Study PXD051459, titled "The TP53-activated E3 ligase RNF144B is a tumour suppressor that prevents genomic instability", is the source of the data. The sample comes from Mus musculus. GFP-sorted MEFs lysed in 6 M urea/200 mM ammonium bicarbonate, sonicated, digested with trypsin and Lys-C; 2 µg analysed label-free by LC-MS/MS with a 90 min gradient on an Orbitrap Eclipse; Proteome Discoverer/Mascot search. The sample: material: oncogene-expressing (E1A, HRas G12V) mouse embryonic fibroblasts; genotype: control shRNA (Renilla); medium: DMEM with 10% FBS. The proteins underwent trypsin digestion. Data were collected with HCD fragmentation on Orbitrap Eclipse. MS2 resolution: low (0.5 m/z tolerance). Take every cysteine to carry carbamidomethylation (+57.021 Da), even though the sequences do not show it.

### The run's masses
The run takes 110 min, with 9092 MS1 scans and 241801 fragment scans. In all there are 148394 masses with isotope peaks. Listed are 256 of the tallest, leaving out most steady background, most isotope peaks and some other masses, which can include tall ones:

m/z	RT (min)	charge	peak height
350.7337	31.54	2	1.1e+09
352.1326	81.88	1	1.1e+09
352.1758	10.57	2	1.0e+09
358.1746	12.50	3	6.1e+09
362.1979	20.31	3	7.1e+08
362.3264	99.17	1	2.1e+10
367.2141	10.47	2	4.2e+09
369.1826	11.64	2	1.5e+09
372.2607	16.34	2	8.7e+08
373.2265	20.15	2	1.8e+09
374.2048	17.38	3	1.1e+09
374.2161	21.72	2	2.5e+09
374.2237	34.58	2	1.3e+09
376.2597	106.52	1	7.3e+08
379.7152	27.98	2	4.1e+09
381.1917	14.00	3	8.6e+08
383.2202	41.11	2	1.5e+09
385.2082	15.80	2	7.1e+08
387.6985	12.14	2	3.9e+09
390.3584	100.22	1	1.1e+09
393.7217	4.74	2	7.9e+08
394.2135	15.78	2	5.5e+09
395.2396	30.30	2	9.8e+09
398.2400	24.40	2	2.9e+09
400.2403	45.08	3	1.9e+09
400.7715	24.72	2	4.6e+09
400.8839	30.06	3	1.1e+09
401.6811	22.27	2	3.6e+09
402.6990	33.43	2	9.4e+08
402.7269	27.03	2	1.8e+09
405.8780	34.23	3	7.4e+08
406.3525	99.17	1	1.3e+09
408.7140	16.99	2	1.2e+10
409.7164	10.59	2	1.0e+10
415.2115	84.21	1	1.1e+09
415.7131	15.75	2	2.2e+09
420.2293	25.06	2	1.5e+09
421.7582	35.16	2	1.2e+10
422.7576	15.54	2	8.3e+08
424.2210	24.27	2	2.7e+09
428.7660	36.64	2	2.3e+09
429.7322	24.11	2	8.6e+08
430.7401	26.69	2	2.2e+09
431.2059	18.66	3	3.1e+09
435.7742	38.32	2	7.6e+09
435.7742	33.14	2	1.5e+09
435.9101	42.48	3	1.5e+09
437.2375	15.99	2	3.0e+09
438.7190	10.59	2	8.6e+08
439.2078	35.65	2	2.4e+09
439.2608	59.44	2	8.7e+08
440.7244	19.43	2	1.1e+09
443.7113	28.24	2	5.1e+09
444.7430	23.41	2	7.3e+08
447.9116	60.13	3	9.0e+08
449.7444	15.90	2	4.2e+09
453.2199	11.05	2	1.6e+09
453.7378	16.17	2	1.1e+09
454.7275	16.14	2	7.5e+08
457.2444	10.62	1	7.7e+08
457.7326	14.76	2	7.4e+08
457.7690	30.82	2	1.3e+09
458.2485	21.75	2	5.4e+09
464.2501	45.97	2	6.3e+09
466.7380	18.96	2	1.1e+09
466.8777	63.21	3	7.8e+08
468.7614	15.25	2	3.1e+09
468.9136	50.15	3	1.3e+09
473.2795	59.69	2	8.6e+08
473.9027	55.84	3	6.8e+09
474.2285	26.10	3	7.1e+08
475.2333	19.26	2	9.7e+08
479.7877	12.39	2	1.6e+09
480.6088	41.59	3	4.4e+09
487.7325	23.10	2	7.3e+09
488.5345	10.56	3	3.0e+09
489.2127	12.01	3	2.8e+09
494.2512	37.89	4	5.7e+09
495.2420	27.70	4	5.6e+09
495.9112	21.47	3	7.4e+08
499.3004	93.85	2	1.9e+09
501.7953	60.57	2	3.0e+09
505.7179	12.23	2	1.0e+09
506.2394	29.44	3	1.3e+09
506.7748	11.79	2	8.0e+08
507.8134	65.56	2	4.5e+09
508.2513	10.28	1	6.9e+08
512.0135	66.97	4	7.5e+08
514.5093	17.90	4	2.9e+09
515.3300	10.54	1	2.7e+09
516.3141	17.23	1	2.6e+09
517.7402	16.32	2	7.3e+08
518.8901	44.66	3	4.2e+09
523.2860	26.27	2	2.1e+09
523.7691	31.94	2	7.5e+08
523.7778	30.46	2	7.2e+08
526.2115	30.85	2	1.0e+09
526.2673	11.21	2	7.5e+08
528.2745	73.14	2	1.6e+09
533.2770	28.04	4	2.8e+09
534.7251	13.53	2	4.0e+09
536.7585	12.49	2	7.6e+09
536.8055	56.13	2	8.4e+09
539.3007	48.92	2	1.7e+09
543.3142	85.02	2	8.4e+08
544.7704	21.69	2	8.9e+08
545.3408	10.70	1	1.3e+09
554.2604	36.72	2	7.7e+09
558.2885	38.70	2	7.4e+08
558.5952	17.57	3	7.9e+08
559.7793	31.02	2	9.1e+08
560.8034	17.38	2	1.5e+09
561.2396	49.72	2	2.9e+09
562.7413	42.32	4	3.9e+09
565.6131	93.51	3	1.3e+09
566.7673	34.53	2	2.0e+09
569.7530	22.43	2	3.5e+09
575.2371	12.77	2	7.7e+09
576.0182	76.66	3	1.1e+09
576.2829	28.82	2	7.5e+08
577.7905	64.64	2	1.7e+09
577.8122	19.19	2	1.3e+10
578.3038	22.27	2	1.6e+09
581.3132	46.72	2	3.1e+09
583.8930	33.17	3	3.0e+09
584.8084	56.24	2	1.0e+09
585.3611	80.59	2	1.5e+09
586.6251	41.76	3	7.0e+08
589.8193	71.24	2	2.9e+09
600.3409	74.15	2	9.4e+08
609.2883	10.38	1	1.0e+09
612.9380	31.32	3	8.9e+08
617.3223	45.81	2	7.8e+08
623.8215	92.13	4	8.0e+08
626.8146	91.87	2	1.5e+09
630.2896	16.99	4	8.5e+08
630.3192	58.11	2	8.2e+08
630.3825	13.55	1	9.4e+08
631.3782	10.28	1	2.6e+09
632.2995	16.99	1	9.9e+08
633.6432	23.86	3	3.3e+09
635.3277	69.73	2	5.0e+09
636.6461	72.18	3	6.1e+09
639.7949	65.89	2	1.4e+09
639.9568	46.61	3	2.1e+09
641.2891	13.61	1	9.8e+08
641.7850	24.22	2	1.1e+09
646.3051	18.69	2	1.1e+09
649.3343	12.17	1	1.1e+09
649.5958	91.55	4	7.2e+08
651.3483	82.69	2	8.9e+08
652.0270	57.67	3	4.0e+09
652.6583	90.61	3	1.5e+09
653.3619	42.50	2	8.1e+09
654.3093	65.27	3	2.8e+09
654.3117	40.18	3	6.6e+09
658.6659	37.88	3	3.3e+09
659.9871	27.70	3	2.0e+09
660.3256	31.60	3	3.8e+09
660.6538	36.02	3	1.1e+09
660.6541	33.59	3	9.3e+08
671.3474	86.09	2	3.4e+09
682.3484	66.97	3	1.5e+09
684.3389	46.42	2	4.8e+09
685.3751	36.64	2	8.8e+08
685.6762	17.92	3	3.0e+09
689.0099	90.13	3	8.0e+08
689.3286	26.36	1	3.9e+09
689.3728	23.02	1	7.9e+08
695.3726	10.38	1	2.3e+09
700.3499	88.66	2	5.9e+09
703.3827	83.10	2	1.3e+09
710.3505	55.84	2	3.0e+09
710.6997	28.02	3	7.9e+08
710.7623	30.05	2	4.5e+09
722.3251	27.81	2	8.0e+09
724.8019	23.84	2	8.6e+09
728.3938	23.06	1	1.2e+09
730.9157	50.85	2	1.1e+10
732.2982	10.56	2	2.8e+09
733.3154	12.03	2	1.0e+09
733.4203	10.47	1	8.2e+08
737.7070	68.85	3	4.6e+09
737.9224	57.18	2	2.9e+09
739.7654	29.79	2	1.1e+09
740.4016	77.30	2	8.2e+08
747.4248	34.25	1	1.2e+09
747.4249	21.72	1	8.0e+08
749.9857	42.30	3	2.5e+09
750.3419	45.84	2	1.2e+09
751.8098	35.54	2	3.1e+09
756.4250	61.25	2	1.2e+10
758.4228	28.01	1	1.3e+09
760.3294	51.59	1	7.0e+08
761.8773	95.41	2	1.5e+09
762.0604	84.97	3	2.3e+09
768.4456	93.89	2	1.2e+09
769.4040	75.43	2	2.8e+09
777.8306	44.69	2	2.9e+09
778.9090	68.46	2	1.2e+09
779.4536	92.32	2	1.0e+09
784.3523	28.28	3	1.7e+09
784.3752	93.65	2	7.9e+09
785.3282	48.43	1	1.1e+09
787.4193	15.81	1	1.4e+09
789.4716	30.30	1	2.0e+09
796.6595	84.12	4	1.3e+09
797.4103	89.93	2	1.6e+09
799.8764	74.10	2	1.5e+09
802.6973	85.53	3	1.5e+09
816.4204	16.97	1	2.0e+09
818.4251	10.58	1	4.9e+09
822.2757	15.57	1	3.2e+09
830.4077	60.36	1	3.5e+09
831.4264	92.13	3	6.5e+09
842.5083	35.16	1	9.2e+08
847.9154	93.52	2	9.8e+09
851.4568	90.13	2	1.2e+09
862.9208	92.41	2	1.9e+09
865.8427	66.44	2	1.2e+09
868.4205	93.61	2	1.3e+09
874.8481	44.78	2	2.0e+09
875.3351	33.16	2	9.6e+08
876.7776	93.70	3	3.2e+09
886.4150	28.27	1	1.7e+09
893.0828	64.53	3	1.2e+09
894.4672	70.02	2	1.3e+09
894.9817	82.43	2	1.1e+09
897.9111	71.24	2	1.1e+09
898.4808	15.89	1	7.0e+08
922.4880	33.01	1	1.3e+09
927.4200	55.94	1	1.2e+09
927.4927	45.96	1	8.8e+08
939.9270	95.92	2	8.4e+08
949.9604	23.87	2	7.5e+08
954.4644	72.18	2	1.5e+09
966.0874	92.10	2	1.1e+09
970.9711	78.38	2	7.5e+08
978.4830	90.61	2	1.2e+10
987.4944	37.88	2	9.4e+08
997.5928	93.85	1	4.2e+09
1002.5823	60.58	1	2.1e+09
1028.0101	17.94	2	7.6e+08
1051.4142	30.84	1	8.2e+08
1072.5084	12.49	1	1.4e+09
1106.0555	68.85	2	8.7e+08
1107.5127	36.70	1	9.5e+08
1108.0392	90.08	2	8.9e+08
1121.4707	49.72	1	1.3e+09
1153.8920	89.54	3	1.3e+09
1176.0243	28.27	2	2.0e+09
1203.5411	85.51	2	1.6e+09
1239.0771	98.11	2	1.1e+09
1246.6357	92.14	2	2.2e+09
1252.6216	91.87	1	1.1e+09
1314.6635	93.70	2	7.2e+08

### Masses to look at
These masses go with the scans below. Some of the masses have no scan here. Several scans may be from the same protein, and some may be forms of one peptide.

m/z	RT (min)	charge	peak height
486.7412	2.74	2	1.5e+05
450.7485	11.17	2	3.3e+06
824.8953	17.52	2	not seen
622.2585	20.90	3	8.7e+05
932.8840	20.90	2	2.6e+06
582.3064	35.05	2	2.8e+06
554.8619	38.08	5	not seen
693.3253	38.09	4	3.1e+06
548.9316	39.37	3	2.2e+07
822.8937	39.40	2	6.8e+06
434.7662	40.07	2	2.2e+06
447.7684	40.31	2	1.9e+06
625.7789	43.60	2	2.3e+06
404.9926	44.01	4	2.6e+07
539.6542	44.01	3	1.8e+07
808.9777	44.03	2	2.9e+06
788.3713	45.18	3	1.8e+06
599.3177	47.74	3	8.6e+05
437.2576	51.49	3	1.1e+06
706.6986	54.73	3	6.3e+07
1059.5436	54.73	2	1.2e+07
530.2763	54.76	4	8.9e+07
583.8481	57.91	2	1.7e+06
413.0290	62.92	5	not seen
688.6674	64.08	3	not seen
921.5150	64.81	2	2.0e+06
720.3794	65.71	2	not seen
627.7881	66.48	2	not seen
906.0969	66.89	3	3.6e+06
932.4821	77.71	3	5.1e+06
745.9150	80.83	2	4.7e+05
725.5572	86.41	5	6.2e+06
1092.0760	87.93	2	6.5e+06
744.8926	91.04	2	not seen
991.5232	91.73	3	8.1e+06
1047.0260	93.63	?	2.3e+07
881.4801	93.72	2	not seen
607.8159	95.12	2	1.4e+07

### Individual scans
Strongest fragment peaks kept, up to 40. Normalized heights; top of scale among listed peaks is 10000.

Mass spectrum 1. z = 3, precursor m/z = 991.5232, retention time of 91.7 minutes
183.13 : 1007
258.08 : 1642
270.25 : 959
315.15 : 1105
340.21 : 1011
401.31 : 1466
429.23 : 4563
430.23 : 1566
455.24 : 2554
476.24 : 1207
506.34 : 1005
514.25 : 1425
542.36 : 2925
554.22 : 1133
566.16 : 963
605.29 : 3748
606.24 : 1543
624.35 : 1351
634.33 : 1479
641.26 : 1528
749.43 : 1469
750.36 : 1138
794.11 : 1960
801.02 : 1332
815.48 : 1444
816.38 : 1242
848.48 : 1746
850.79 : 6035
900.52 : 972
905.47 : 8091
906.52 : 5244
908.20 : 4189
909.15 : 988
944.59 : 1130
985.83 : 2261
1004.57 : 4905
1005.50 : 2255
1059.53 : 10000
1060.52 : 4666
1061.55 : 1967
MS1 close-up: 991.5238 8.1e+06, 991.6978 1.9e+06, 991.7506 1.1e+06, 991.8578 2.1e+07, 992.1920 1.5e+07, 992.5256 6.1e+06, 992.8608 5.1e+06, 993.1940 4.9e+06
Annotation: 476.24 b4, 506.34 y4, 605.29 b5, 606.24 b5+i, 634.33 y5, 749.43 y6, 794.11 b14^2, 815.48 b7, 848.48 y7, 850.79 b15^2, 905.47 y8, 906.52 y8+i, 908.20 y17^2, 944.59 b8, 985.83 parent-H2O^3, 1004.57 y9, 1005.50 y9+i, 1059.53 b9, 1060.52 b9+i
Sequences that fit:
#1 GRYVEPIEDVPCGNIVGLVGVDQFLVK (confidence 99%)
Source protein: Elongation factor 2 (Eef2, P58252)

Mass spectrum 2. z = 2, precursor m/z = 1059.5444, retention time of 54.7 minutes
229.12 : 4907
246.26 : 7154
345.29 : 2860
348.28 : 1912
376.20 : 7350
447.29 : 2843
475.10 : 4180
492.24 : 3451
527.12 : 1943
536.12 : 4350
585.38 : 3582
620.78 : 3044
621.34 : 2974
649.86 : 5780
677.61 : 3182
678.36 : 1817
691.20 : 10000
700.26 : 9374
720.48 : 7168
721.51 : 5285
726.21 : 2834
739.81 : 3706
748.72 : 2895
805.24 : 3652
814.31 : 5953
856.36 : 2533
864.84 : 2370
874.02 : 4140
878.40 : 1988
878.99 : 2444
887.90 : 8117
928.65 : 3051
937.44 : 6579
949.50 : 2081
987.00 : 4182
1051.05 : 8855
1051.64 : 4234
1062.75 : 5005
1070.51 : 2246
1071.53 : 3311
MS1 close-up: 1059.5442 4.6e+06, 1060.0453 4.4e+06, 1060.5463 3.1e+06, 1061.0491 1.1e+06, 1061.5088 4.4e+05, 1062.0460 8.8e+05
Annotation: 246.26 y2, 345.29 y3, 492.24 y4, 720.48 y6, 726.21 b6, 748.72 b14^2, 878.40 y8, 949.50 y9, 1070.51 b9
Sequences that fit:
#1 RGHVFEESQVAGTPMFVVK (confidence 99%)
Source protein: Elongation factor 2 (Eef2, P58252)

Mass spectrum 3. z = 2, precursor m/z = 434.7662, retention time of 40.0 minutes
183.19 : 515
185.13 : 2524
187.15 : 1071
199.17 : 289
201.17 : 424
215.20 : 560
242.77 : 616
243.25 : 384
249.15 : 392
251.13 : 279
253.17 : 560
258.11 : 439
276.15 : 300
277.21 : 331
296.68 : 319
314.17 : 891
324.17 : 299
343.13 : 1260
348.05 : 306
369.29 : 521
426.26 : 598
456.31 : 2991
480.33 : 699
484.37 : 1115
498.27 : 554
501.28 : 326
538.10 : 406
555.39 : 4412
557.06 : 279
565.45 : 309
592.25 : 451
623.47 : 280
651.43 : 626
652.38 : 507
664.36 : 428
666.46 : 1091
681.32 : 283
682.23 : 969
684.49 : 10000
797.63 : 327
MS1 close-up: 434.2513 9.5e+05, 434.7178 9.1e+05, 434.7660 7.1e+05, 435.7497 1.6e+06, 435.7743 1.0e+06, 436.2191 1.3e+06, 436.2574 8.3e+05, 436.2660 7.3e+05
Annotation: 185.13 b2, 187.15 y2, 314.17 b3, 343.13 y3, 456.31 y4, 555.39 y5, 664.36 b6-H2O, 666.46 y6-H2O, 684.49 y6, 797.63 y7
Sequences that fit:
#1 ALEVIRPA (confidence 99%)
Source protein: Eukaryotic translation initiation factor 3 subunit A (Eif3a, P23116)

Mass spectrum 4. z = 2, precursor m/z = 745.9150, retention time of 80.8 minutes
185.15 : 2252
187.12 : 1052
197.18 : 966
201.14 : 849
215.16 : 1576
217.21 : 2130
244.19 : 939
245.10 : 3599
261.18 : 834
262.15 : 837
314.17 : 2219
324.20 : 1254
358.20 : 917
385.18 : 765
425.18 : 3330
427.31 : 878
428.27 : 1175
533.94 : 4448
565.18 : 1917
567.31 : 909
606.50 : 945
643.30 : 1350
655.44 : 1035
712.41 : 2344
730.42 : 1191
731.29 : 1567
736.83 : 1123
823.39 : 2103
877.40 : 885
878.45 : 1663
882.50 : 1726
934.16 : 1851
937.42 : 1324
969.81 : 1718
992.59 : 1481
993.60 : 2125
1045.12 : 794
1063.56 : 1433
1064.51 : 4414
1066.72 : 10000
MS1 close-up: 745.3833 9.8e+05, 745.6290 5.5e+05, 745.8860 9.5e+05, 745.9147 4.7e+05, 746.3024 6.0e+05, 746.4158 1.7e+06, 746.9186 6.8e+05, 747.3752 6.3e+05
Annotation: 244.19 y2, 314.17 y3-NH3, 324.20 b3, 425.18 b4, 428.27 y4, 533.94 y11^2, 655.44 y6, 712.41 y7, 736.83 parent-H2O^2, 882.50 y9, 1063.56 b11, 1066.72 y11
Sequences that fit:
#1 [Gln->pyro-Glu]-QVLTPSGLGVQPSPK (confidence 99%)
Source protein: Kelch domain-containing protein 4 (Klhdc4, Q921I2)

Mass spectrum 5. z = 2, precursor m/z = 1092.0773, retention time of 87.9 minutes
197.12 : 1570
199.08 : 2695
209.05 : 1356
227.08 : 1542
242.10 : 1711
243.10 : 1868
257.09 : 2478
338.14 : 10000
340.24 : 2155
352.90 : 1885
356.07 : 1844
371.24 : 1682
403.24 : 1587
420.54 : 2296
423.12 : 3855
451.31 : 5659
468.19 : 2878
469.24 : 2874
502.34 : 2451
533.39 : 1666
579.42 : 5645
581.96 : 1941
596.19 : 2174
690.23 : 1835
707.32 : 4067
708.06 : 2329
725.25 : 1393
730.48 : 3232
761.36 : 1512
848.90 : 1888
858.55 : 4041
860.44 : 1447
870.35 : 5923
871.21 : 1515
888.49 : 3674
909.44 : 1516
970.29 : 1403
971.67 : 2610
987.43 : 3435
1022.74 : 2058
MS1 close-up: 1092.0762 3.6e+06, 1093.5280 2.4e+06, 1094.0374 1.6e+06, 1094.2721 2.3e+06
Annotation: 199.08 a2, 209.05 b2-H2O, 227.08 b2, 338.14 b3-H2O, 356.07 b3, 451.31 b4-H2O, 469.24 b4, 502.34 y4, 579.42 b5-H2O, 707.32 b6-H2O, 725.25 b6, 730.48 y6, 858.55 y7, 860.44 a7, 888.49 b7, 971.67 y8, 987.43 b8
Sequences that fit:
#1 EPELQQYVPQLQNNTILR (confidence 99%)
Source protein: Eukaryotic translation initiation factor 3 subunit A (Eif3a, P23116)

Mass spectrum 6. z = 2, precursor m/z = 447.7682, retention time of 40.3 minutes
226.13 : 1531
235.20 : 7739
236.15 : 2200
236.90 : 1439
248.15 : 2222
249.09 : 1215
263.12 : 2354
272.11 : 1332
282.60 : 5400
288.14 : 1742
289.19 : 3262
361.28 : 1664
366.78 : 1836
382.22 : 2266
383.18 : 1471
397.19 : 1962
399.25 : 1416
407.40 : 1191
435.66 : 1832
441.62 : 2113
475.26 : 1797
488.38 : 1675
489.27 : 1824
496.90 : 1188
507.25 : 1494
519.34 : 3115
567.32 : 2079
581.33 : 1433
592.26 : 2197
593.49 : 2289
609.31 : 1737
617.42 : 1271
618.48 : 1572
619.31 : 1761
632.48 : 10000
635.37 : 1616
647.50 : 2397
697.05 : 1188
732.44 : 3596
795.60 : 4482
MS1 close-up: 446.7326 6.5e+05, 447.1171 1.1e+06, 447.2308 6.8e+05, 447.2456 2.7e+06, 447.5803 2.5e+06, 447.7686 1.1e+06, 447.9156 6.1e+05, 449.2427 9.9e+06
Annotation: 235.20 a2, 248.15 y2, 263.12 b2, 361.28 y3, 519.34 y5, 632.48 y6, 647.50 b6, 795.60 y7
Sequences that fit:
#1 VYLSAITK (confidence 95%)
Source protein: WASH complex subunit 5 (Washc5, Q8C2E7)

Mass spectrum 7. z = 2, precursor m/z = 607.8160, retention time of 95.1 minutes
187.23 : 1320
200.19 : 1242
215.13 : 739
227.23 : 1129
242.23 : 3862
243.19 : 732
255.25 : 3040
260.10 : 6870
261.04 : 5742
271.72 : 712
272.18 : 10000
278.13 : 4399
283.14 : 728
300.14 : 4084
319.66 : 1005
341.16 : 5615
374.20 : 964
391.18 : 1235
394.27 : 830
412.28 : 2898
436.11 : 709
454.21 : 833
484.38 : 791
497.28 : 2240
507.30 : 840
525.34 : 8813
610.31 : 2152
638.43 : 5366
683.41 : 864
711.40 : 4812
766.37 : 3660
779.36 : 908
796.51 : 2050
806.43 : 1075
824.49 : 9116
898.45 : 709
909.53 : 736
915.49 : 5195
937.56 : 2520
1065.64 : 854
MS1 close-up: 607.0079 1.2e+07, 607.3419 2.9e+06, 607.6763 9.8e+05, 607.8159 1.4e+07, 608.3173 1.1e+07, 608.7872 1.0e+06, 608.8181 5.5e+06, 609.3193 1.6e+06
Annotation: 260.10 y2-H2O, 272.18 a2, 278.13 y2, 283.14 b2-NH3, 300.14 b2, 374.20 y3-NH3, 391.18 y3, 497.28 a5, 507.30 b5-H2O, 525.34 b5, 683.41 a7, 711.40 b7, 796.51 a8, 806.43 b8-H2O, 824.49 b8, 898.45 y9-NH3, 909.53 a9, 915.49 y9, 937.56 b9, 1065.64 b10
Sequences that fit:
#1 WLPAGDALLQM (confidence 99%)
Source protein: Elongation factor 2 (Eef2, P58252)

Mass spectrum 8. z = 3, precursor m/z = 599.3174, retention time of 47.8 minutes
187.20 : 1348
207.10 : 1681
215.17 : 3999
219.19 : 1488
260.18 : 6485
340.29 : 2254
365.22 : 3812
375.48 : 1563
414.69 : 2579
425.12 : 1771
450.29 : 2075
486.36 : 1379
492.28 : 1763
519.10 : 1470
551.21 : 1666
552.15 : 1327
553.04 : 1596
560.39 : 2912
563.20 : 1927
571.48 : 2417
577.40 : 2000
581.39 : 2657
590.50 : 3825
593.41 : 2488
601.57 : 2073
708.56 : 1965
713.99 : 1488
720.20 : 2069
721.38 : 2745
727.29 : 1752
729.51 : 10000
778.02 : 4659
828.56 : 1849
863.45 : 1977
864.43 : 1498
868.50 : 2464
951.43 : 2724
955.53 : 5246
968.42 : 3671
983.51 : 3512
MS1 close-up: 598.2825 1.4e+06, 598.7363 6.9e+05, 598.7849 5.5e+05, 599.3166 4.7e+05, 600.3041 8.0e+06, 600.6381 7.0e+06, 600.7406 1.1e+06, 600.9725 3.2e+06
Annotation: 365.22 y6^2, 375.48 y3, 414.69 y7^2, 519.10 y13^3, 577.40 b5-H2O, 601.57 y10^2, 708.56 b6, 727.29 y12^2, 729.51 y6, 778.02 y13^2, 828.56 y7, 968.42 b8
Sequences that fit:
#1 LQTHDIMEVPTRLDK (confidence 99%)
Source protein: WASH complex subunit 5 (Washc5, Q8C2E7)

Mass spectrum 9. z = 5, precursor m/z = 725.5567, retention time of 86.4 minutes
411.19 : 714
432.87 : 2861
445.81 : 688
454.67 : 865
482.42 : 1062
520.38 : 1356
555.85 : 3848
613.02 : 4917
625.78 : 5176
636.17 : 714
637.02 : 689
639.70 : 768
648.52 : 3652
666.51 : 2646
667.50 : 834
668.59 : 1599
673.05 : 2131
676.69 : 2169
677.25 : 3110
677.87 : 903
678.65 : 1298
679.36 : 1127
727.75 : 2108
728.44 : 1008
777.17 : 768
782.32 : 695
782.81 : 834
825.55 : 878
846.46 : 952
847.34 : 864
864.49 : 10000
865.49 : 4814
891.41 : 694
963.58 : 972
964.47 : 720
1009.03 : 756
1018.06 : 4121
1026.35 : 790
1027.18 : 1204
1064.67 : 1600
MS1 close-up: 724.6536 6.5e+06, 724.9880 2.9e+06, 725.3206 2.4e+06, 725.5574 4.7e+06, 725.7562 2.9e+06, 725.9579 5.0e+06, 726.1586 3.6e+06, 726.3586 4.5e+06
Annotation: 411.19 b7^2, 432.87 y8^2, 454.67 b8^2, 482.42 y9^2, 520.38 b9^2 or b4-H2O, 555.85 b10^2, 613.02 b11^2 or b18^3, 648.52 b12^2, 666.51 y6, 667.50 y6+i, 677.25 b13^2, 782.32 b15^2, 846.46 y8-H2O, 864.49 y8, 865.49 y8+i, 891.41 b8-NH3, 963.58 y9, 964.47 y9+i, 1026.35 b20^2, 1064.67 y10
Sequences that fit:
#1 HDREGLLSMANAGPNTN[Deamidated]GSQFFITTVPTPHLDGK (confidence 55%)
#2 HDREGLLSMANAGPN[Deamidated]TNGSQFFITTVPTPHLDGK (confidence 15%)
#3 HDREGLLSMAN[Deamidated]AGPNTNGSQFFITTVPTPHLDGK (confidence 10%)
Source protein: Peptidyl-prolyl cis-trans isomerase D (Ppid, Q9CR16)

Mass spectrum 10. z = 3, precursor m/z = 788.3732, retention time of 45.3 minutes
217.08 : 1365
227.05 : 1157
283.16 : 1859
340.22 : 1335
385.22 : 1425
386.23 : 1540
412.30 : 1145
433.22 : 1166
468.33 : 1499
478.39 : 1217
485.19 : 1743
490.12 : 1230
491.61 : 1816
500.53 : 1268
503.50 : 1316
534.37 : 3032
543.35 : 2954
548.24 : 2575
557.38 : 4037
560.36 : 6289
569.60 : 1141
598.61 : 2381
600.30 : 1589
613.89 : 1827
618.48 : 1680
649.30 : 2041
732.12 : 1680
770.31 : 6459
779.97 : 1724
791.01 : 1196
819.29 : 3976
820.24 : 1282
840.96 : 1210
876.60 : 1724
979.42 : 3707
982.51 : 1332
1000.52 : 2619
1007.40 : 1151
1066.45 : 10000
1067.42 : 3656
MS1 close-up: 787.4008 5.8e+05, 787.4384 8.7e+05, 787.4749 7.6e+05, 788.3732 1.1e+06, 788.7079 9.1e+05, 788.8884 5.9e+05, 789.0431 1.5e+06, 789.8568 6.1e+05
Annotation: 485.19 y4-H2O, 490.12 y8^2, 503.50 y4, 548.24 b10-H2O^2, 557.38 b10^2, 560.36 y10-H2O^2, 569.60 y10^2, 600.30 y5-H2O, 613.89 b11^2, 618.48 y5, 649.30 b12^2, 819.29 y7, 820.24 y7+i, 979.42 y8, 982.51 b9-H2O, 1000.52 b9, 1066.45 y9, 1067.42 y9+i
Sequences that fit:
#1 MVRPN[Deamidated]QDGTLIASCSNDQTVR (confidence 80%)
#2 MVRPNQ[Deamidated]DGTLIASCSNDQTVR (confidence 15%)
Source protein: Platelet-activating factor acetylhydrolase IB subunit beta (Pafah1b1, P63005)

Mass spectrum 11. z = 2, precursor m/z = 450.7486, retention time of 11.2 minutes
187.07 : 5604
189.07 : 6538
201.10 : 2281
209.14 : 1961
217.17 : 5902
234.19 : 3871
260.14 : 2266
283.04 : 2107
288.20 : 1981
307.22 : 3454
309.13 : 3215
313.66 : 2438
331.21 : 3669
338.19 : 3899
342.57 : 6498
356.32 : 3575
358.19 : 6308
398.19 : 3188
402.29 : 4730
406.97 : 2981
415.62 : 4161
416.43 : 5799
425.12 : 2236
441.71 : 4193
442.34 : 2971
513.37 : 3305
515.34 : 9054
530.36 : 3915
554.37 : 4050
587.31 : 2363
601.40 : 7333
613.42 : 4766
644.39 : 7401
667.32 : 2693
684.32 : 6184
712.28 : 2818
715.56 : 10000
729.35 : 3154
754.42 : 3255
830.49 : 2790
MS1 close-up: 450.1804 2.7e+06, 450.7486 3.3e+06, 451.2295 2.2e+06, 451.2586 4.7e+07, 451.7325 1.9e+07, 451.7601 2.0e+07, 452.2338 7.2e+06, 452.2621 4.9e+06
Annotation: 260.14 y2, 283.04 b3-NH3, 331.21 y3, 402.29 y4, 441.71 parent-H2O^2, 530.36 y5, 601.40 y6, 729.35 y7, 754.42 b8
Sequences that fit:
#1 GNQAQAALK (confidence 90%)

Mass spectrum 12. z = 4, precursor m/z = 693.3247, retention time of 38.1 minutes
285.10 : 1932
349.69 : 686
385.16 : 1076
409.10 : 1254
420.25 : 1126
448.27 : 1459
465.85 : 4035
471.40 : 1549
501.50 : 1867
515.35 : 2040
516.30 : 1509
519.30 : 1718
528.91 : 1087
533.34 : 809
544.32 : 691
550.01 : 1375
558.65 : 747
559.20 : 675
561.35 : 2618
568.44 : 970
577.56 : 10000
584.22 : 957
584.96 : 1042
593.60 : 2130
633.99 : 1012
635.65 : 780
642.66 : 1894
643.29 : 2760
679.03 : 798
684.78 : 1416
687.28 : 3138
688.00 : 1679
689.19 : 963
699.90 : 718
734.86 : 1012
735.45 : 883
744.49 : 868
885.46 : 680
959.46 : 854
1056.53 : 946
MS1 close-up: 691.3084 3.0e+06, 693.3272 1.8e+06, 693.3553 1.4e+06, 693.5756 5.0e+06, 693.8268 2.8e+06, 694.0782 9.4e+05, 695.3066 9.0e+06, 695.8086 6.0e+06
Annotation: 409.10 b4-H2O or b7^2, 420.25 y4, 465.85 b8^2, 471.40 y9^2, 515.35 b9^2, 519.30 y5, 528.91 y10^2, 558.65 b10^2, 577.56 y11^2, 687.28 b13^2, 734.86 y14^2 or b14-H2O^2, 1056.53 y10
Sequences that fit:
#1 TMHGHDHNVSSVAIMPN[Deamidated]GDHIVSASR (confidence 40%)
Source protein: Platelet-activating factor acetylhydrolase IB subunit beta (Pafah1b1, P63005), if the peptide is right

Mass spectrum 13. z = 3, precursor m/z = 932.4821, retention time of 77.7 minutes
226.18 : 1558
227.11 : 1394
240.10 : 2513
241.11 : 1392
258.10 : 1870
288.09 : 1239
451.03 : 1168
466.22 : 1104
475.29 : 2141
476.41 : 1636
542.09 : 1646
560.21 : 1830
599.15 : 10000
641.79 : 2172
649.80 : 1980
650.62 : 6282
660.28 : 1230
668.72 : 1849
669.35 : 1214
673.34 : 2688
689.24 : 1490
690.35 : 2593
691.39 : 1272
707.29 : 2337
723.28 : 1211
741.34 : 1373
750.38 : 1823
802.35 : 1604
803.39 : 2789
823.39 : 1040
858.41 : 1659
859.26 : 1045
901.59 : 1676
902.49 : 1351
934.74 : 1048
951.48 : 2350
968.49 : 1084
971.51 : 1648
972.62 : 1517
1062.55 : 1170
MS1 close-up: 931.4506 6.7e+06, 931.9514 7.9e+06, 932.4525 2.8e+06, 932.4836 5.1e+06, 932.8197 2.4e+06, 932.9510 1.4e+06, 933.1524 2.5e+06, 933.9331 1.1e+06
Annotation: 240.10 b2-H2O, 258.10 b2, 288.09 y2, 466.22 b4-H2O, 599.15 y10^2, 668.72 b11^2, 723.28 b6-H2O, 741.34 b6, 750.38 b12^2, 858.41 y7, 859.26 y7+i, 971.51 y8, 1062.55 b9-H2O
Sequences that fit:
#1 EQPEKEPELQQYVPQLQNNTILR at M+1 (confidence 40%)
#2 EQPEKEPELQQYVPQLQNN[Deamidated]TILR (confidence 20%)
#3 EQPEKEPELQQYVPQLQN[Deamidated]NTILR (confidence 20%)
Source protein: Eukaryotic translation initiation factor 3 subunit A (Eif3a, P23116), if the peptide is right

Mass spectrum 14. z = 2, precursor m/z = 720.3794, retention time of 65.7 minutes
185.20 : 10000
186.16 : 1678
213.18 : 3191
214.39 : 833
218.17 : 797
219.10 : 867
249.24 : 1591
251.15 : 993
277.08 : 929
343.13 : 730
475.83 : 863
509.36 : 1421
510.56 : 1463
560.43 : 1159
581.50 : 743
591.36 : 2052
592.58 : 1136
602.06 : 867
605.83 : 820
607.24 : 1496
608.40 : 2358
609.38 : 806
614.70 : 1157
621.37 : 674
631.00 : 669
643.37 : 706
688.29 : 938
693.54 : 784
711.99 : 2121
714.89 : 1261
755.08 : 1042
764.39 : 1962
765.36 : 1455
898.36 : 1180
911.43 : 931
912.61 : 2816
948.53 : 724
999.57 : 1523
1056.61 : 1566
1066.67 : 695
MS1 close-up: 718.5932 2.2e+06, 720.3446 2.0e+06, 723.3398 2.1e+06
Annotation: 185.20 a2, 213.18 b2, 218.17 y2, 510.56 y4 or b6-H2O, 591.36 y5-H2O, 614.70 y12^2, 912.61 y8, 999.57 y9, 1056.61 y10
Sequences that fit:
#1 VIGNGSFGVVYQ[Deamidated]AK (confidence 40%)
#2 VIGN[Deamidated]GSFGVVYQAK (confidence 40%)
Source protein: Glycogen synthase kinase-3 beta (Gsk3b, Q9WV60), if the peptide is right

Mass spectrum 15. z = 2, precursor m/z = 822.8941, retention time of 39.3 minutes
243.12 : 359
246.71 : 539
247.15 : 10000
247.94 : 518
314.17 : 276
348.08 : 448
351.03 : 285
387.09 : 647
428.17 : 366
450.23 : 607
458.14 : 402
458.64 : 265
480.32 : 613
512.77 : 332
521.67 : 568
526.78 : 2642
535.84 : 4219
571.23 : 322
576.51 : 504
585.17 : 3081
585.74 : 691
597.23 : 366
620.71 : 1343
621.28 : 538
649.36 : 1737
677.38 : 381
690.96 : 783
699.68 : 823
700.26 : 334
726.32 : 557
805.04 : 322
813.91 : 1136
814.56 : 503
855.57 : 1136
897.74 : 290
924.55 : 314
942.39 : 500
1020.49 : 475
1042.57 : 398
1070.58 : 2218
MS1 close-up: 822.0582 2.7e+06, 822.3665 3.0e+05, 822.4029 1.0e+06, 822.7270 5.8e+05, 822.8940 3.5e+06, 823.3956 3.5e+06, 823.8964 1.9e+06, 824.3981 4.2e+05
Relative to scan 2, this peptide measures about 473.30 Da lighter. Shared peaks include scan 2's b6 and b9. Moved by the same mass: that scan's y6 to 247.15 (y2 here).
Annotation: 247.15 y2, 348.08 y3, 351.03 b3, 387.09 y4-H2O, 450.23 b4, 458.14 y5-H2O, 526.78 b9-H2O^2, 535.84 b9^2, 585.17 b10^2, 597.23 b5, 620.71 b11^2, 649.36 b12^2, 699.68 b13^2, 726.32 b6, 813.91 parent-H2O^2, 855.57 b7, 942.39 b8, 1042.57 a9, 1070.58 b9
Sequences that fit:
#1 RGHVFEESQVAGTPM (confidence 99%)
Source protein: Elongation factor 2 (Eef2, P58252)

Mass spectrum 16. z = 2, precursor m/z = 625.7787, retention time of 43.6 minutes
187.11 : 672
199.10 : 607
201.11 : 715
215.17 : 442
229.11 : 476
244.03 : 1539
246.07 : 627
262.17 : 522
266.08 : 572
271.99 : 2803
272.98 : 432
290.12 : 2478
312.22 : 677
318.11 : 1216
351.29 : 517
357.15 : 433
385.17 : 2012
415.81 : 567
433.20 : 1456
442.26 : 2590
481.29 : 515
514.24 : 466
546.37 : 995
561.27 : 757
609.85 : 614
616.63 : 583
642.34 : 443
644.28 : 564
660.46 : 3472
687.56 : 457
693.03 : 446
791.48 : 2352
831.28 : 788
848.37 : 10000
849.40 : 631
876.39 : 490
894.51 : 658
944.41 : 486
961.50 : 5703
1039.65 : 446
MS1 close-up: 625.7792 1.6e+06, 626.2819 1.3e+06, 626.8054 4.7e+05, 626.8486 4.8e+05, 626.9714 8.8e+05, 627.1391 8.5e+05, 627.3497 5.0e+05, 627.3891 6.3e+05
Annotation: 262.17 a2, 271.99 b2-H2O, 290.12 b2, 318.11 y3, 385.17 b3-H2O, 433.20 y4, 442.26 b4-H2O, 481.29 y9^2, 546.37 y5, 561.27 y10^2, 642.34 y6-H2O, 660.46 y6, 791.48 y7, 848.37 y8, 849.40 y8+i, 944.41 y9-NH3, 961.50 y9
Sequences that fit:
#1 ECLGMNLDGNK (confidence 99%)
Source protein: tRNA (guanine(6)-N(2))-methyltransferase THUMP3 (Thumpd3, P97770)

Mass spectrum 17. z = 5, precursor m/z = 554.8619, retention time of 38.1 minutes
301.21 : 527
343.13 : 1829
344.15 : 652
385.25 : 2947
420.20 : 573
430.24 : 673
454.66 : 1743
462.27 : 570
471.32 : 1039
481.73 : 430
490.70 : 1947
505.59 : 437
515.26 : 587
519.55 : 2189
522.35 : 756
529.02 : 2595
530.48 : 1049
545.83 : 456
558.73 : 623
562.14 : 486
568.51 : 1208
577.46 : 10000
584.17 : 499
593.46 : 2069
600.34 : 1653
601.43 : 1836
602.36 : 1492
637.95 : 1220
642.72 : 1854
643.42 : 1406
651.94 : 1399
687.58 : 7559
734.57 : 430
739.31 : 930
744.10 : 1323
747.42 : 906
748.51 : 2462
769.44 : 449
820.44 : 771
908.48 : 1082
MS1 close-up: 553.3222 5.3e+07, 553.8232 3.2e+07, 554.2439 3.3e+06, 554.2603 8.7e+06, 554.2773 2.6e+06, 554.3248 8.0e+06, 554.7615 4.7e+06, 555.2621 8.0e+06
Annotation: 385.25 y7^2, 420.20 y4, 471.32 y9^2, 515.26 b9^2, 529.02 y10^2, 558.73 b10^2, 577.46 y11^2, 651.94 b12^2, 687.58 b13^2, 744.10 b14^2, 769.44 y7
Sequences that fit:
#1 TMHGHDHNVSSVAIMPN[Deamidated]GDHIVSASR (confidence 40%)
Source protein: Platelet-activating factor acetylhydrolase IB subunit beta (Pafah1b1, P63005), if the peptide is right

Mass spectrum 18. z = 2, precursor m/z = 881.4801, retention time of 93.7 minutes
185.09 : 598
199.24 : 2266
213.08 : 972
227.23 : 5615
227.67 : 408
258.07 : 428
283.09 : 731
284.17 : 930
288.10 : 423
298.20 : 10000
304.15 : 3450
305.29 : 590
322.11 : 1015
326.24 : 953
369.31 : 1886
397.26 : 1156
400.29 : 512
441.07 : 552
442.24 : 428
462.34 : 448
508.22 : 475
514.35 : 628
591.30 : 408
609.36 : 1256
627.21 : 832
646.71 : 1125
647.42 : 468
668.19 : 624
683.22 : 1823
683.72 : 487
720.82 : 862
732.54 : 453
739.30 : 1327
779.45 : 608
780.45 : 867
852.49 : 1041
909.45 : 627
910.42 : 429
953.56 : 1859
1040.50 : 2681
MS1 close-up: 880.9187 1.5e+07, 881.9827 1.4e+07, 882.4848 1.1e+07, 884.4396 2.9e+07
Annotation: 199.24 a2, 227.23 b2, 288.10 y2, 298.20 b3, 369.31 a4, 397.26 b4, 508.22 y4, 591.30 b6-H2O, 609.36 b6, 668.19 y5, 683.22 y12^2, 739.30 y6, 852.49 y7, 953.56 y8, 1040.50 y9
Sequences that fit:
#1 LLAVPDLSTLACGYLR (confidence 99%)
Source protein: Importin subunit alpha-1 (Kpna2, P52293)

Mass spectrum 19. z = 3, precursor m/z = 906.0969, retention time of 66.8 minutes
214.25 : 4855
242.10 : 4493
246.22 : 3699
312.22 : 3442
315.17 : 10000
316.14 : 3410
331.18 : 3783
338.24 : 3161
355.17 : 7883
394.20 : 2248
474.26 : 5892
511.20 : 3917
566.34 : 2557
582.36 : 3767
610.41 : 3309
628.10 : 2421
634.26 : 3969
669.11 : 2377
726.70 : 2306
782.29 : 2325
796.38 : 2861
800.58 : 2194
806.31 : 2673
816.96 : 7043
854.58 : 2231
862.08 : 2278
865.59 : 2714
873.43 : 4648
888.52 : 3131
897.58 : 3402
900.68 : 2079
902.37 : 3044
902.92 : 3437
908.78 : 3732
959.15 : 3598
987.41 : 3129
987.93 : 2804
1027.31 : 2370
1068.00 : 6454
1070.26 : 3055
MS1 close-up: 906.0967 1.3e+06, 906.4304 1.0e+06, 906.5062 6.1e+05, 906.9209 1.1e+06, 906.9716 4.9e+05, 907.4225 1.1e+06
Annotation: 214.25 a2, 242.10 b2, 312.22 y2, 355.17 b3, 511.20 y4, 566.34 b5-NH3, 610.41 y5, 782.29 b7-H2O or y23-H2O^3, 796.38 y7, 902.37 y18^2, 959.15 y19^2, 987.41 y20^2
Sequences that fit:
#1 QLLLDCGLGN[Deamidated]GSSTESGTESVVAQHR (confidence 25%)
Source protein: B-TFIID TATA-box binding protein associated factor 1 (Btaf1, E9QAE3), if the peptide is right

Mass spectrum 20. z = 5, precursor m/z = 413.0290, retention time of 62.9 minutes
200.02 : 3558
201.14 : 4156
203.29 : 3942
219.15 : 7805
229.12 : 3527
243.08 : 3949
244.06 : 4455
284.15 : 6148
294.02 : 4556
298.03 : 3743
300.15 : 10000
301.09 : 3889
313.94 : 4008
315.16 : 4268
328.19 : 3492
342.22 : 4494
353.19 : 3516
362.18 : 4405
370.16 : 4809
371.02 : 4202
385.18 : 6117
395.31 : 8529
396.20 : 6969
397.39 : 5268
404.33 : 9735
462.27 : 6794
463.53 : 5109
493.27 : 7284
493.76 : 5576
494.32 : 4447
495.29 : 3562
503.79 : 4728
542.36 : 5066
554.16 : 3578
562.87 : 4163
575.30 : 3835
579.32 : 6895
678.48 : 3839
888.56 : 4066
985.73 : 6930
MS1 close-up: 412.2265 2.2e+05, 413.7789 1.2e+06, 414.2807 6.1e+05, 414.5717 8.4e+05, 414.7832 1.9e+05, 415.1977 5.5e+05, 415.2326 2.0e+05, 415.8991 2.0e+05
Annotation: 200.02 b2, 315.16 b3, 462.27 b4, 493.27 y8^2, 562.87 b14^3, 575.30 b5, 678.48 y5, 888.56 y7, 985.73 y8
Sequences that fit:
#1 KADFILSYHPPIFRPMK at M+1 (confidence 99%)
Source protein: NIF3-like protein 1 (Nif3l1, Q9EQ80)

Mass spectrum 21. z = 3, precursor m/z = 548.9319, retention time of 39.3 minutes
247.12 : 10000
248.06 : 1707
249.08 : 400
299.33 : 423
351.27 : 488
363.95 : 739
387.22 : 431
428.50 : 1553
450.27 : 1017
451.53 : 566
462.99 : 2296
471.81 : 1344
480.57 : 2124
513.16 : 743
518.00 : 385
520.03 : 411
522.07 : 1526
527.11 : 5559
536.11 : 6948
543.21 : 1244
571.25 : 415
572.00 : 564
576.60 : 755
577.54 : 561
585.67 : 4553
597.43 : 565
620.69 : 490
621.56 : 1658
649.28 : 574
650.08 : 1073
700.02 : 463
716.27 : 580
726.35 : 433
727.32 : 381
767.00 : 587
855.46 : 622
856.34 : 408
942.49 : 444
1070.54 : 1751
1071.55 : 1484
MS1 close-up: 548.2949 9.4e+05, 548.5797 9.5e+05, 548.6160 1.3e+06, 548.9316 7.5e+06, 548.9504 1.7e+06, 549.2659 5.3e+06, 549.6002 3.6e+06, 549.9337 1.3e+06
The same neutral mass as scan 15, at another charge and at about the same time. The peaks in common include scan 15's b7, b8, b9, b9^2, b10^2, b12^2, b13^2 and y2.
Annotation: 247.12 y2, 299.33 b5^2, 351.27 b3, 363.95 b6^2, 387.22 y4-H2O, 428.50 b7^2, 450.27 b4, 462.99 b8-H2O^2, 471.81 b8^2, 536.11 b9^2, 543.21 parent-H2O^3, 585.67 b10^2, 597.43 b5, 649.28 b12^2, 700.02 b13^2, 716.27 y13^2, 726.35 b6, 855.46 b7, 856.34 b7+i, 942.49 b8, 1070.54 b9, 1071.55 b9+i
Sequences that fit:
#1 RGHVFEESQVAGTPM (confidence 99%)
Source protein: Elongation factor 2 (Eef2, P58252)

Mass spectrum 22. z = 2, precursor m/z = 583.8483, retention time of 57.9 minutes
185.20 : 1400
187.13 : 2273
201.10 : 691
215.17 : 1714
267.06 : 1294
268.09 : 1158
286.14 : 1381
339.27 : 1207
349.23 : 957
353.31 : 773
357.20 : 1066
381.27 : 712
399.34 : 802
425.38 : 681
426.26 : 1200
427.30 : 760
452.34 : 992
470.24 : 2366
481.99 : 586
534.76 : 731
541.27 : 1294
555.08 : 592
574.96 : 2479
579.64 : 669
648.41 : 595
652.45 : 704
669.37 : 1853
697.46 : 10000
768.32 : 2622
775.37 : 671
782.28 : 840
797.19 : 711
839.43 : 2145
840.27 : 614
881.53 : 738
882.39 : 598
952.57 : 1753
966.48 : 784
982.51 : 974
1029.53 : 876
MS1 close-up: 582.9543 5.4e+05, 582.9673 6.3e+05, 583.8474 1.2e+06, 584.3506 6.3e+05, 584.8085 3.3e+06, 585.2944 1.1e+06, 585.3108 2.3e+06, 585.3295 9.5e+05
Annotation: 187.13 a2, 215.17 b2, 357.20 a4, 452.34 y4-H2O, 470.24 y4, 541.27 y5, 574.96 parent-H2O^2, 652.45 y6-NH3, 669.37 y6, 697.46 b7, 839.43 y8, 840.27 y8+i, 952.57 y9
Sequences that fit:
#1 TLLGLQAPPTR (confidence 99%)
Source protein: Eukaryotic translation initiation factor 3 subunit A (Eif3a, P23116)

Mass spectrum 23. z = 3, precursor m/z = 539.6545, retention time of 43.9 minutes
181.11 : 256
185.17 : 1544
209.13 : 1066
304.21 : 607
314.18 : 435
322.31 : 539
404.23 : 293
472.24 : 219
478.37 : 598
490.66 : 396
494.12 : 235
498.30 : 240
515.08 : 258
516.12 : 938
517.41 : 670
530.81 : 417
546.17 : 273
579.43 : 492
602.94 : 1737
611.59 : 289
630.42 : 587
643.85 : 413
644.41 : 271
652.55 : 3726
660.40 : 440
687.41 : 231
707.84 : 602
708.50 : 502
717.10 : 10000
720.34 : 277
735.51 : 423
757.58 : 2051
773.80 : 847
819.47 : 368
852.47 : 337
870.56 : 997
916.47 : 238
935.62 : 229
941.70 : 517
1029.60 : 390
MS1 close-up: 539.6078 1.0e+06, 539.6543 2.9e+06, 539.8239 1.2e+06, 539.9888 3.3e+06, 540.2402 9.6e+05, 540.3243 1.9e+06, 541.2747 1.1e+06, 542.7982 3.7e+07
Against scan 3, the neutral mass is about 748.42 Da heavier. The peaks in common include scan 3's b2 and b3. Shifted by that mass: scan 3's y2 to 935.62 (y8 here).
Annotation: 185.17 b2, 314.18 b3, 404.23 y3, 516.12 y13^3, 517.41 y4, 602.94 y10^2, 630.42 y5, 652.55 y11^2, 717.10 y12^2, 773.80 y13^2, 935.62 y8
Sequences that fit:
#1 ALEVIRPAHILQEK (confidence 99%)
Source protein: Eukaryotic translation initiation factor 3 subunit A (Eif3a, P23116)

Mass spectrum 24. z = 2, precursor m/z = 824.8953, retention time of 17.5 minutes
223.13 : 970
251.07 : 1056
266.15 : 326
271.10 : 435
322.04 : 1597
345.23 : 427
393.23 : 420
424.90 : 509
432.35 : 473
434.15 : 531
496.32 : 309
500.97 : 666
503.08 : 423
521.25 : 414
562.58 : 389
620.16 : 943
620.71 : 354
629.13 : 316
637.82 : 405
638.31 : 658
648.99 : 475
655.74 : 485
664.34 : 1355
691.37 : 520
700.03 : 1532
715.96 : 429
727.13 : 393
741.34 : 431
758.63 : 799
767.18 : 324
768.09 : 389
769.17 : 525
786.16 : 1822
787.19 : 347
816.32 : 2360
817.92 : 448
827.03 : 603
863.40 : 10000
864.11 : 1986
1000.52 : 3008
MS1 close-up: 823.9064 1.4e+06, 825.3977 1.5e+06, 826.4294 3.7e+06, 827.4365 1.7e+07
Annotation: 223.13 a2, 251.07 b2, 322.04 b3, 393.23 b4, 432.35 y8^2, 496.32 y4, 503.08 b5-H2O, 521.25 b5, 638.31 y6, 664.34 y12^2, 700.03 y13^2, 769.17 b7-NH3, 786.16 b7, 787.19 b7+i, 863.40 y8, 1000.52 y9
Sequences that fit:
#1 SYAAQQHPQAAASYR (confidence 99%)
Source protein: RNA-binding protein 14 (Rbm14, Q8C2Q3)

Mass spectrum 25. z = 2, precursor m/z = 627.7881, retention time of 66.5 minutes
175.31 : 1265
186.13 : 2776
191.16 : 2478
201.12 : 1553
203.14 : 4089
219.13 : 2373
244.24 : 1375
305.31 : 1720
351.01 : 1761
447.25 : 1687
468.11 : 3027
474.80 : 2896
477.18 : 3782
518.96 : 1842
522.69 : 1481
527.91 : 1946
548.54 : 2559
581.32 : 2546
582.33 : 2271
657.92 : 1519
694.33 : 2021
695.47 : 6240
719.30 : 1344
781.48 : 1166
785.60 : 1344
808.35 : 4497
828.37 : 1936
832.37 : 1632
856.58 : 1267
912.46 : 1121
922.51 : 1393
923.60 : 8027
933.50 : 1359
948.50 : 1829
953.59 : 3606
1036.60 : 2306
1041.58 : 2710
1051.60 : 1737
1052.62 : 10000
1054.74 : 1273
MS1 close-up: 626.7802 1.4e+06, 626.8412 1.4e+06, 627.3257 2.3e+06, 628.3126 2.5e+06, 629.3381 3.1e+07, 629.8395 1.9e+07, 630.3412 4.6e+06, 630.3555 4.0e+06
Annotation: 186.13 y2-H2O, 191.16 a2, 201.12 b2-H2O, 219.13 b2, 447.25 b4, 518.96 y9^2, 581.32 y5, 695.47 y6, 808.35 y7, 923.60 y8, 1036.60 y9, 1051.60 b9
Sequences that fit:
#1 SMIDLNN[Deamidated]FDGK (confidence 85%)
#2 SMIDLN[Deamidated]NFDGK (confidence 5%)
Source protein: B-TFIID TATA-box binding protein associated factor 1 (Btaf1, E9QAE3)

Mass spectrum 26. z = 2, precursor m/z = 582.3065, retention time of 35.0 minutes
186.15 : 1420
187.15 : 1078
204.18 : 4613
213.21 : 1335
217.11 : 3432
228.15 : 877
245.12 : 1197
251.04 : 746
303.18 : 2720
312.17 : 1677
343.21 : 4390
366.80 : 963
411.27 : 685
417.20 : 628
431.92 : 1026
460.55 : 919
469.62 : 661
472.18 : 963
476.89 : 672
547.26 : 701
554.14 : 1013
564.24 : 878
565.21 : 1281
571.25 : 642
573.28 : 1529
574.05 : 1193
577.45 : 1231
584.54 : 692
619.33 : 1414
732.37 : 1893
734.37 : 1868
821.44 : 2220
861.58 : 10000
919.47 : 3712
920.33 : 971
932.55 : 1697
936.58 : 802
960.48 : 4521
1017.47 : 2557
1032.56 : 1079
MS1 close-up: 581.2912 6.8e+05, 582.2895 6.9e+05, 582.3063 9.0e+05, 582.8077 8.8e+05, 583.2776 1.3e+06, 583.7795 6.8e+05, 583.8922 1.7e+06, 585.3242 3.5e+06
Annotation: 186.15 y2-H2O, 204.18 y2, 228.15 b2, 303.18 y3, 343.21 b3, 366.80 b6^2, 411.27 y7^2, 472.18 b4, 573.28 parent-H2O^2, 619.33 b5, 732.37 b6, 821.44 y7, 861.58 b7, 919.47 y8-NH3, 920.33 y8-NH3+i, 936.58 y8, 960.48 b8, 1017.47 b9
Sequences that fit:
#1 RAN[Deamidated]EFLEVGK (confidence 99%)
Source protein: Eukaryotic translation initiation factor 3 subunit A (Eif3a, P23116)

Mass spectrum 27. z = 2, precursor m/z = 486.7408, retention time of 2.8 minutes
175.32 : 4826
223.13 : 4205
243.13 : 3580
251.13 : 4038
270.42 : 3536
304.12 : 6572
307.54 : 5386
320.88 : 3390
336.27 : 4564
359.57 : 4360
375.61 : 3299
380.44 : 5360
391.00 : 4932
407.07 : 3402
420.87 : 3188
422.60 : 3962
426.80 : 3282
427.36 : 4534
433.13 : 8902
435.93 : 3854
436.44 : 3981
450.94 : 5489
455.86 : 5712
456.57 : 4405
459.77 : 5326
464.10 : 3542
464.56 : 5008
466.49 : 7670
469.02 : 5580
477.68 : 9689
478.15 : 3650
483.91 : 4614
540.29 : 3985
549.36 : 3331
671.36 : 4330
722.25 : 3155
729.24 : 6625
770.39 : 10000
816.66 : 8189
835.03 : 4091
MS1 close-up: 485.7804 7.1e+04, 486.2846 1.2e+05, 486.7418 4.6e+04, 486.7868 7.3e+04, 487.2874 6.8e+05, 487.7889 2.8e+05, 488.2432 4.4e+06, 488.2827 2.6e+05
Annotation: 304.12 y2 or a3, 433.13 b4, 436.44 y7^2, 477.68 parent-H2O^2, 540.29 y4, 770.39 y6
Sequences that fit:
#1 TTETHVER (confidence 98%)
Source protein: Tyrosine-protein phosphatase non-receptor type 23 (Ptpn23, Q6PB44)

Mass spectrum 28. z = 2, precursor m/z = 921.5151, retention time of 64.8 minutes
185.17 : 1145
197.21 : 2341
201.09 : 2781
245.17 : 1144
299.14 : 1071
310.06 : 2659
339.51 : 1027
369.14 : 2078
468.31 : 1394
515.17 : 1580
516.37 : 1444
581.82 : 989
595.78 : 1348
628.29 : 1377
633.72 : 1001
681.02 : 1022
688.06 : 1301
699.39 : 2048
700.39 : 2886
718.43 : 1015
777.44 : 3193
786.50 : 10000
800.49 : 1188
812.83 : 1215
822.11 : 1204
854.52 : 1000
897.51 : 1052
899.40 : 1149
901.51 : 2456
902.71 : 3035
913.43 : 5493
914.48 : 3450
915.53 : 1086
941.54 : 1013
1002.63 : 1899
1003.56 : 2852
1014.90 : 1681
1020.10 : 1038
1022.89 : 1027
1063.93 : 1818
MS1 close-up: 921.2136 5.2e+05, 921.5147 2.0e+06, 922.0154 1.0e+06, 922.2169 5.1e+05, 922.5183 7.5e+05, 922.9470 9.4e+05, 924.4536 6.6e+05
Annotation: 201.09 b2, 369.14 b4, 468.31 b5, 515.17 y5, 688.06 y14^2, 699.39 y7, 800.49 y8, 901.51 y9, 941.54 b10, 1002.63 y10
Sequences that fit:
#1 SLAPVLGTTTTTPSPSAIK (confidence 99%)
Source protein: Papillary Renal Cell carcinoma (Translocation-associated) (Prcc, Q9EQC8)

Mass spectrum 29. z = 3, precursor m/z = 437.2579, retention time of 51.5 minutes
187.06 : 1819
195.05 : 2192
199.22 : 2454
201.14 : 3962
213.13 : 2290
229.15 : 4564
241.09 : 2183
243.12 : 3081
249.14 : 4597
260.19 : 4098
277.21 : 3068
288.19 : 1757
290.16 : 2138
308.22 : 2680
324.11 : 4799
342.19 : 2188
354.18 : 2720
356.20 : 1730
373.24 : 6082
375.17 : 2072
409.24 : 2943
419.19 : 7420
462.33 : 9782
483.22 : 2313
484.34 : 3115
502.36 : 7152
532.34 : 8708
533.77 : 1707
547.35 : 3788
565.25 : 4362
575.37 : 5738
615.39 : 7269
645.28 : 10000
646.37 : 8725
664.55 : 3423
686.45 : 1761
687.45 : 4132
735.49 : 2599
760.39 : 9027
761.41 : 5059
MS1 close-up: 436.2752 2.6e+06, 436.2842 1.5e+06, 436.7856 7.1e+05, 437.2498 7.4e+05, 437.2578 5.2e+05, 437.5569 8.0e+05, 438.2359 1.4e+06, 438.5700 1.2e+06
Annotation: 288.19 y2, 373.24 y7^2, 375.17 y3, 462.33 y4, 565.25 b6, 575.37 y5, 735.49 b8
Sequences that fit:
#1 VHGALSVALSSIR (confidence 99%)
Source protein: Tyrosine-protein phosphatase non-receptor type 23 (Ptpn23, Q6PB44)

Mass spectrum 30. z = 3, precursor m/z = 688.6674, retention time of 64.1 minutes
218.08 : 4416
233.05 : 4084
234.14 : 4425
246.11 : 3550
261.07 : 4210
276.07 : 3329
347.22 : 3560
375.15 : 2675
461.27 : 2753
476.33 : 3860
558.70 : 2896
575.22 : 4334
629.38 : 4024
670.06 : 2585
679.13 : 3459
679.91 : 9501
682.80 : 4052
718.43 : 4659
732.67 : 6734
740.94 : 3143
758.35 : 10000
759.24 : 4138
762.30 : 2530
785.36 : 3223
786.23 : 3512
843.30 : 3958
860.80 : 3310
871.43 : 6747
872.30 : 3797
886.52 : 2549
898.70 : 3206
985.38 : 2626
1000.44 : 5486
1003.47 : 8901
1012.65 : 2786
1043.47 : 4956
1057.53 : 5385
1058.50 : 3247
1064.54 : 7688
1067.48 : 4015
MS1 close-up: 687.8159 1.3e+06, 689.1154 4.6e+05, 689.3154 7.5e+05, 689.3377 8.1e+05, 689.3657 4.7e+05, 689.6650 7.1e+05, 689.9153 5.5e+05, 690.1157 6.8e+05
Annotation: 234.14 y2, 347.22 y3, 476.33 y4, 629.38 b5, 682.80 parent-H2O^3, 718.43 y12^2, 758.35 b6, 759.24 b6+i, 871.43 b7, 872.30 b7+i, 1000.44 b8, 1057.53 b9, 1058.50 b9+i, 1064.54 y9
Sequences that fit:
#1 RDEIDELEGFQQQEISK (confidence 99%)
Source protein: Golgin subfamily A member 1 (Golga1, Q9CW79)

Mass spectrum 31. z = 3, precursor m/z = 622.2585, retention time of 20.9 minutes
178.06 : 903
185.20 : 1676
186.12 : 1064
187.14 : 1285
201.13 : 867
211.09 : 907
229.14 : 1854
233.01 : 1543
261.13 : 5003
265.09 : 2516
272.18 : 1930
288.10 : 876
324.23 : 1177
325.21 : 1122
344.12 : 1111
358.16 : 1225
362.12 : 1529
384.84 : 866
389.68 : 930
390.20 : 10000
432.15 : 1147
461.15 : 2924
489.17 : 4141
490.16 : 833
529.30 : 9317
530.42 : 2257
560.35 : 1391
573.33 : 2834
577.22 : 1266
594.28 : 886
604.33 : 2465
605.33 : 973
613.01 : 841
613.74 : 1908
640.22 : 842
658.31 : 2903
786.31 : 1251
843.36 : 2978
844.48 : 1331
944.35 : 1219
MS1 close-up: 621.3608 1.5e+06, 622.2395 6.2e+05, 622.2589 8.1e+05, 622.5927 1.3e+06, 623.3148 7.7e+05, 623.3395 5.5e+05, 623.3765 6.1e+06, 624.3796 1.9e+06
Annotation: 187.14 b2, 272.18 y2, 432.15 y3 or a5, 461.15 b10^2, 529.30 y4, 530.42 y4+i, 604.33 b13^2, 658.31 y5, 786.31 y6, 843.36 y7, 844.48 y7+i, 944.35 y8
Sequences that fit:
#1 ADDSASEASSTGQEPCPR (confidence 90%)
Source protein: Kelch domain-containing protein 4 (Klhdc4, Q921I2)

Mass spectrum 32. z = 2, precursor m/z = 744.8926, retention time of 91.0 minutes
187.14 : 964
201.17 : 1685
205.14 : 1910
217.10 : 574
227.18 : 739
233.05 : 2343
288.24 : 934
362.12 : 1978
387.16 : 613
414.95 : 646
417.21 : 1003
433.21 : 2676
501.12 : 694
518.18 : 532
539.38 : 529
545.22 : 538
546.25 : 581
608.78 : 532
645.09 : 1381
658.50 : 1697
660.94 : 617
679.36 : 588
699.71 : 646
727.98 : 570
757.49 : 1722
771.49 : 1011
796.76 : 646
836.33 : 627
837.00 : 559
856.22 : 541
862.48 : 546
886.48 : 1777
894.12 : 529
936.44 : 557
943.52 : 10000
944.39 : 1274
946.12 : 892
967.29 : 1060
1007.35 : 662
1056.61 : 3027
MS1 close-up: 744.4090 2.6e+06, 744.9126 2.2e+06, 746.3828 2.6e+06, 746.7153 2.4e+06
Annotation: 205.14 a2, 233.05 b2, 288.24 y2, 362.12 b3, 417.21 y3, 433.21 b4, 518.18 a5, 545.22 y4, 546.25 b5, 658.50 y5, 757.49 y6, 886.48 y7, 943.52 y8, 1056.61 y9
Sequences that fit:
#1 TMEAIGEVLQELR (confidence 99%)
Source protein: Required for excision 1-B domain-containing protein (Rex1bd, Q9CYZ6)

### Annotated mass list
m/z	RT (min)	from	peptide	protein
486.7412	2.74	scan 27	TTETHVER	Ptpn23
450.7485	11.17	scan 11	GNQAQAALK	-
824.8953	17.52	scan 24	SYAAQQHPQAAASYR	Rbm14
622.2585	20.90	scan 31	ADDSASEASSTGQEPCPR	Klhdc4
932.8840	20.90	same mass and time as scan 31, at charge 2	ADDSASEASSTGQEPCPR	Klhdc4
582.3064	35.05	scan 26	RAN[Deamidated]EFLEVGK	Eif3a
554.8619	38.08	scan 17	TMHGHDHNVSSVAIMPN[Deamidated]GDHIVSASR (only a guess)	Pafah1b1, if the peptide is right
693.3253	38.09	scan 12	TMHGHDHNVSSVAIMPN[Deamidated]GDHIVSASR (only a guess)	Pafah1b1, if the peptide is right
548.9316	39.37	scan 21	RGHVFEESQVAGTPM	Eef2
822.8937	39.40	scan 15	RGHVFEESQVAGTPM	Eef2
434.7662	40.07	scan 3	ALEVIRPA	Eif3a
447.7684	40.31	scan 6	VYLSAITK	Washc5
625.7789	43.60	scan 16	ECLGMNLDGNK	Thumpd3
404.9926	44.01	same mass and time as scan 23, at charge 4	ALEVIRPAHILQEK	Eif3a
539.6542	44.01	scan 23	ALEVIRPAHILQEK	Eif3a
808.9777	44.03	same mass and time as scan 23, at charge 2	ALEVIRPAHILQEK	Eif3a
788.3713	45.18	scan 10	MVRPN[Deamidated]QDGTLIASCSNDQTVR (site uncertain)	Pafah1b1
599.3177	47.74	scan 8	LQTHDIMEVPTRLDK	Washc5
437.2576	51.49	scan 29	VHGALSVALSSIR	Ptpn23
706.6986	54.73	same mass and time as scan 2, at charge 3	RGHVFEESQVAGTPMFVVK	Eef2
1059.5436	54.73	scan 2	RGHVFEESQVAGTPMFVVK	Eef2
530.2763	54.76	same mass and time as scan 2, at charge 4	RGHVFEESQVAGTPMFVVK	Eef2
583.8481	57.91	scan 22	TLLGLQAPPTR	Eif3a
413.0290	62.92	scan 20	KADFILSYHPPIFRPMK at M+1	Nif3l1
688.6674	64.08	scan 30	RDEIDELEGFQQQEISK	Golga1
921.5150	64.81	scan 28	SLAPVLGTTTTTPSPSAIK	Prcc
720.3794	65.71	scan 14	VIGNGSFGVVYQ[Deamidated]AK (only a guess)	Gsk3b, if the peptide is right
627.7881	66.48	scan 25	SMIDLNN[Deamidated]FDGK (site uncertain)	Btaf1
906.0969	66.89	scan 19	QLLLDCGLGN[Deamidated]GSSTESGTESVVAQHR (only a guess)	Btaf1, if the peptide is right
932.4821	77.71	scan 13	EQPEKEPELQQYVPQLQNNTILR at M+1 (only a guess)	Eif3a, if the peptide is right
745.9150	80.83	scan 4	[Gln->pyro-Glu]-QVLTPSGLGVQPSPK	Klhdc4
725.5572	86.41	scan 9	HDREGLLSMANAGPNTN[Deamidated]GSQFFITTVPTPHLDGK (site uncertain)	Ppid
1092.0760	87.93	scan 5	EPELQQYVPQLQNNTILR	Eif3a
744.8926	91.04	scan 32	TMEAIGEVLQELR	Rex1bd
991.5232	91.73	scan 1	GRYVEPIEDVPCGNIVGLVGVDQFLVK	Eef2
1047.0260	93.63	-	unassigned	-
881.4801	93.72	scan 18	LLAVPDLSTLACGYLR	Kpna2
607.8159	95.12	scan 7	WLPAGDALLQM	Eef2

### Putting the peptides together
- Scans 1, 2, 7, 15 and 21: 4 peptides of Elongation factor 2 (Eef2, P58252). These scans cover residues 343-353, 455-481 and 767-785 of its 858 residues.
- Scans 3, 5, 22, 23 and 26: 5 peptides of Eukaryotic translation initiation factor 3 subunit A (Eif3a, P23116). These scans cover residues 14-23, 357-367, 421-438 and 533-546 of its 1344 residues. Scan 13 may belong here too.
- Scans 4 and 31: 2 peptides of Kelch domain-containing protein 4 (Klhdc4, Q921I2). These scans cover residues 400-432 of its 584 residues.
- Scans 6 and 8: 2 peptides of WASH complex subunit 5 (Washc5, Q8C2E7). These scans cover residues 644-658 and 929-936 of its 1159 residues.
- Scans 27 and 29: 2 peptides of Tyrosine-protein phosphatase non-receptor type 23 (Ptpn23, Q6PB44). These scans cover residues 1368-1388 of its 1692 residues.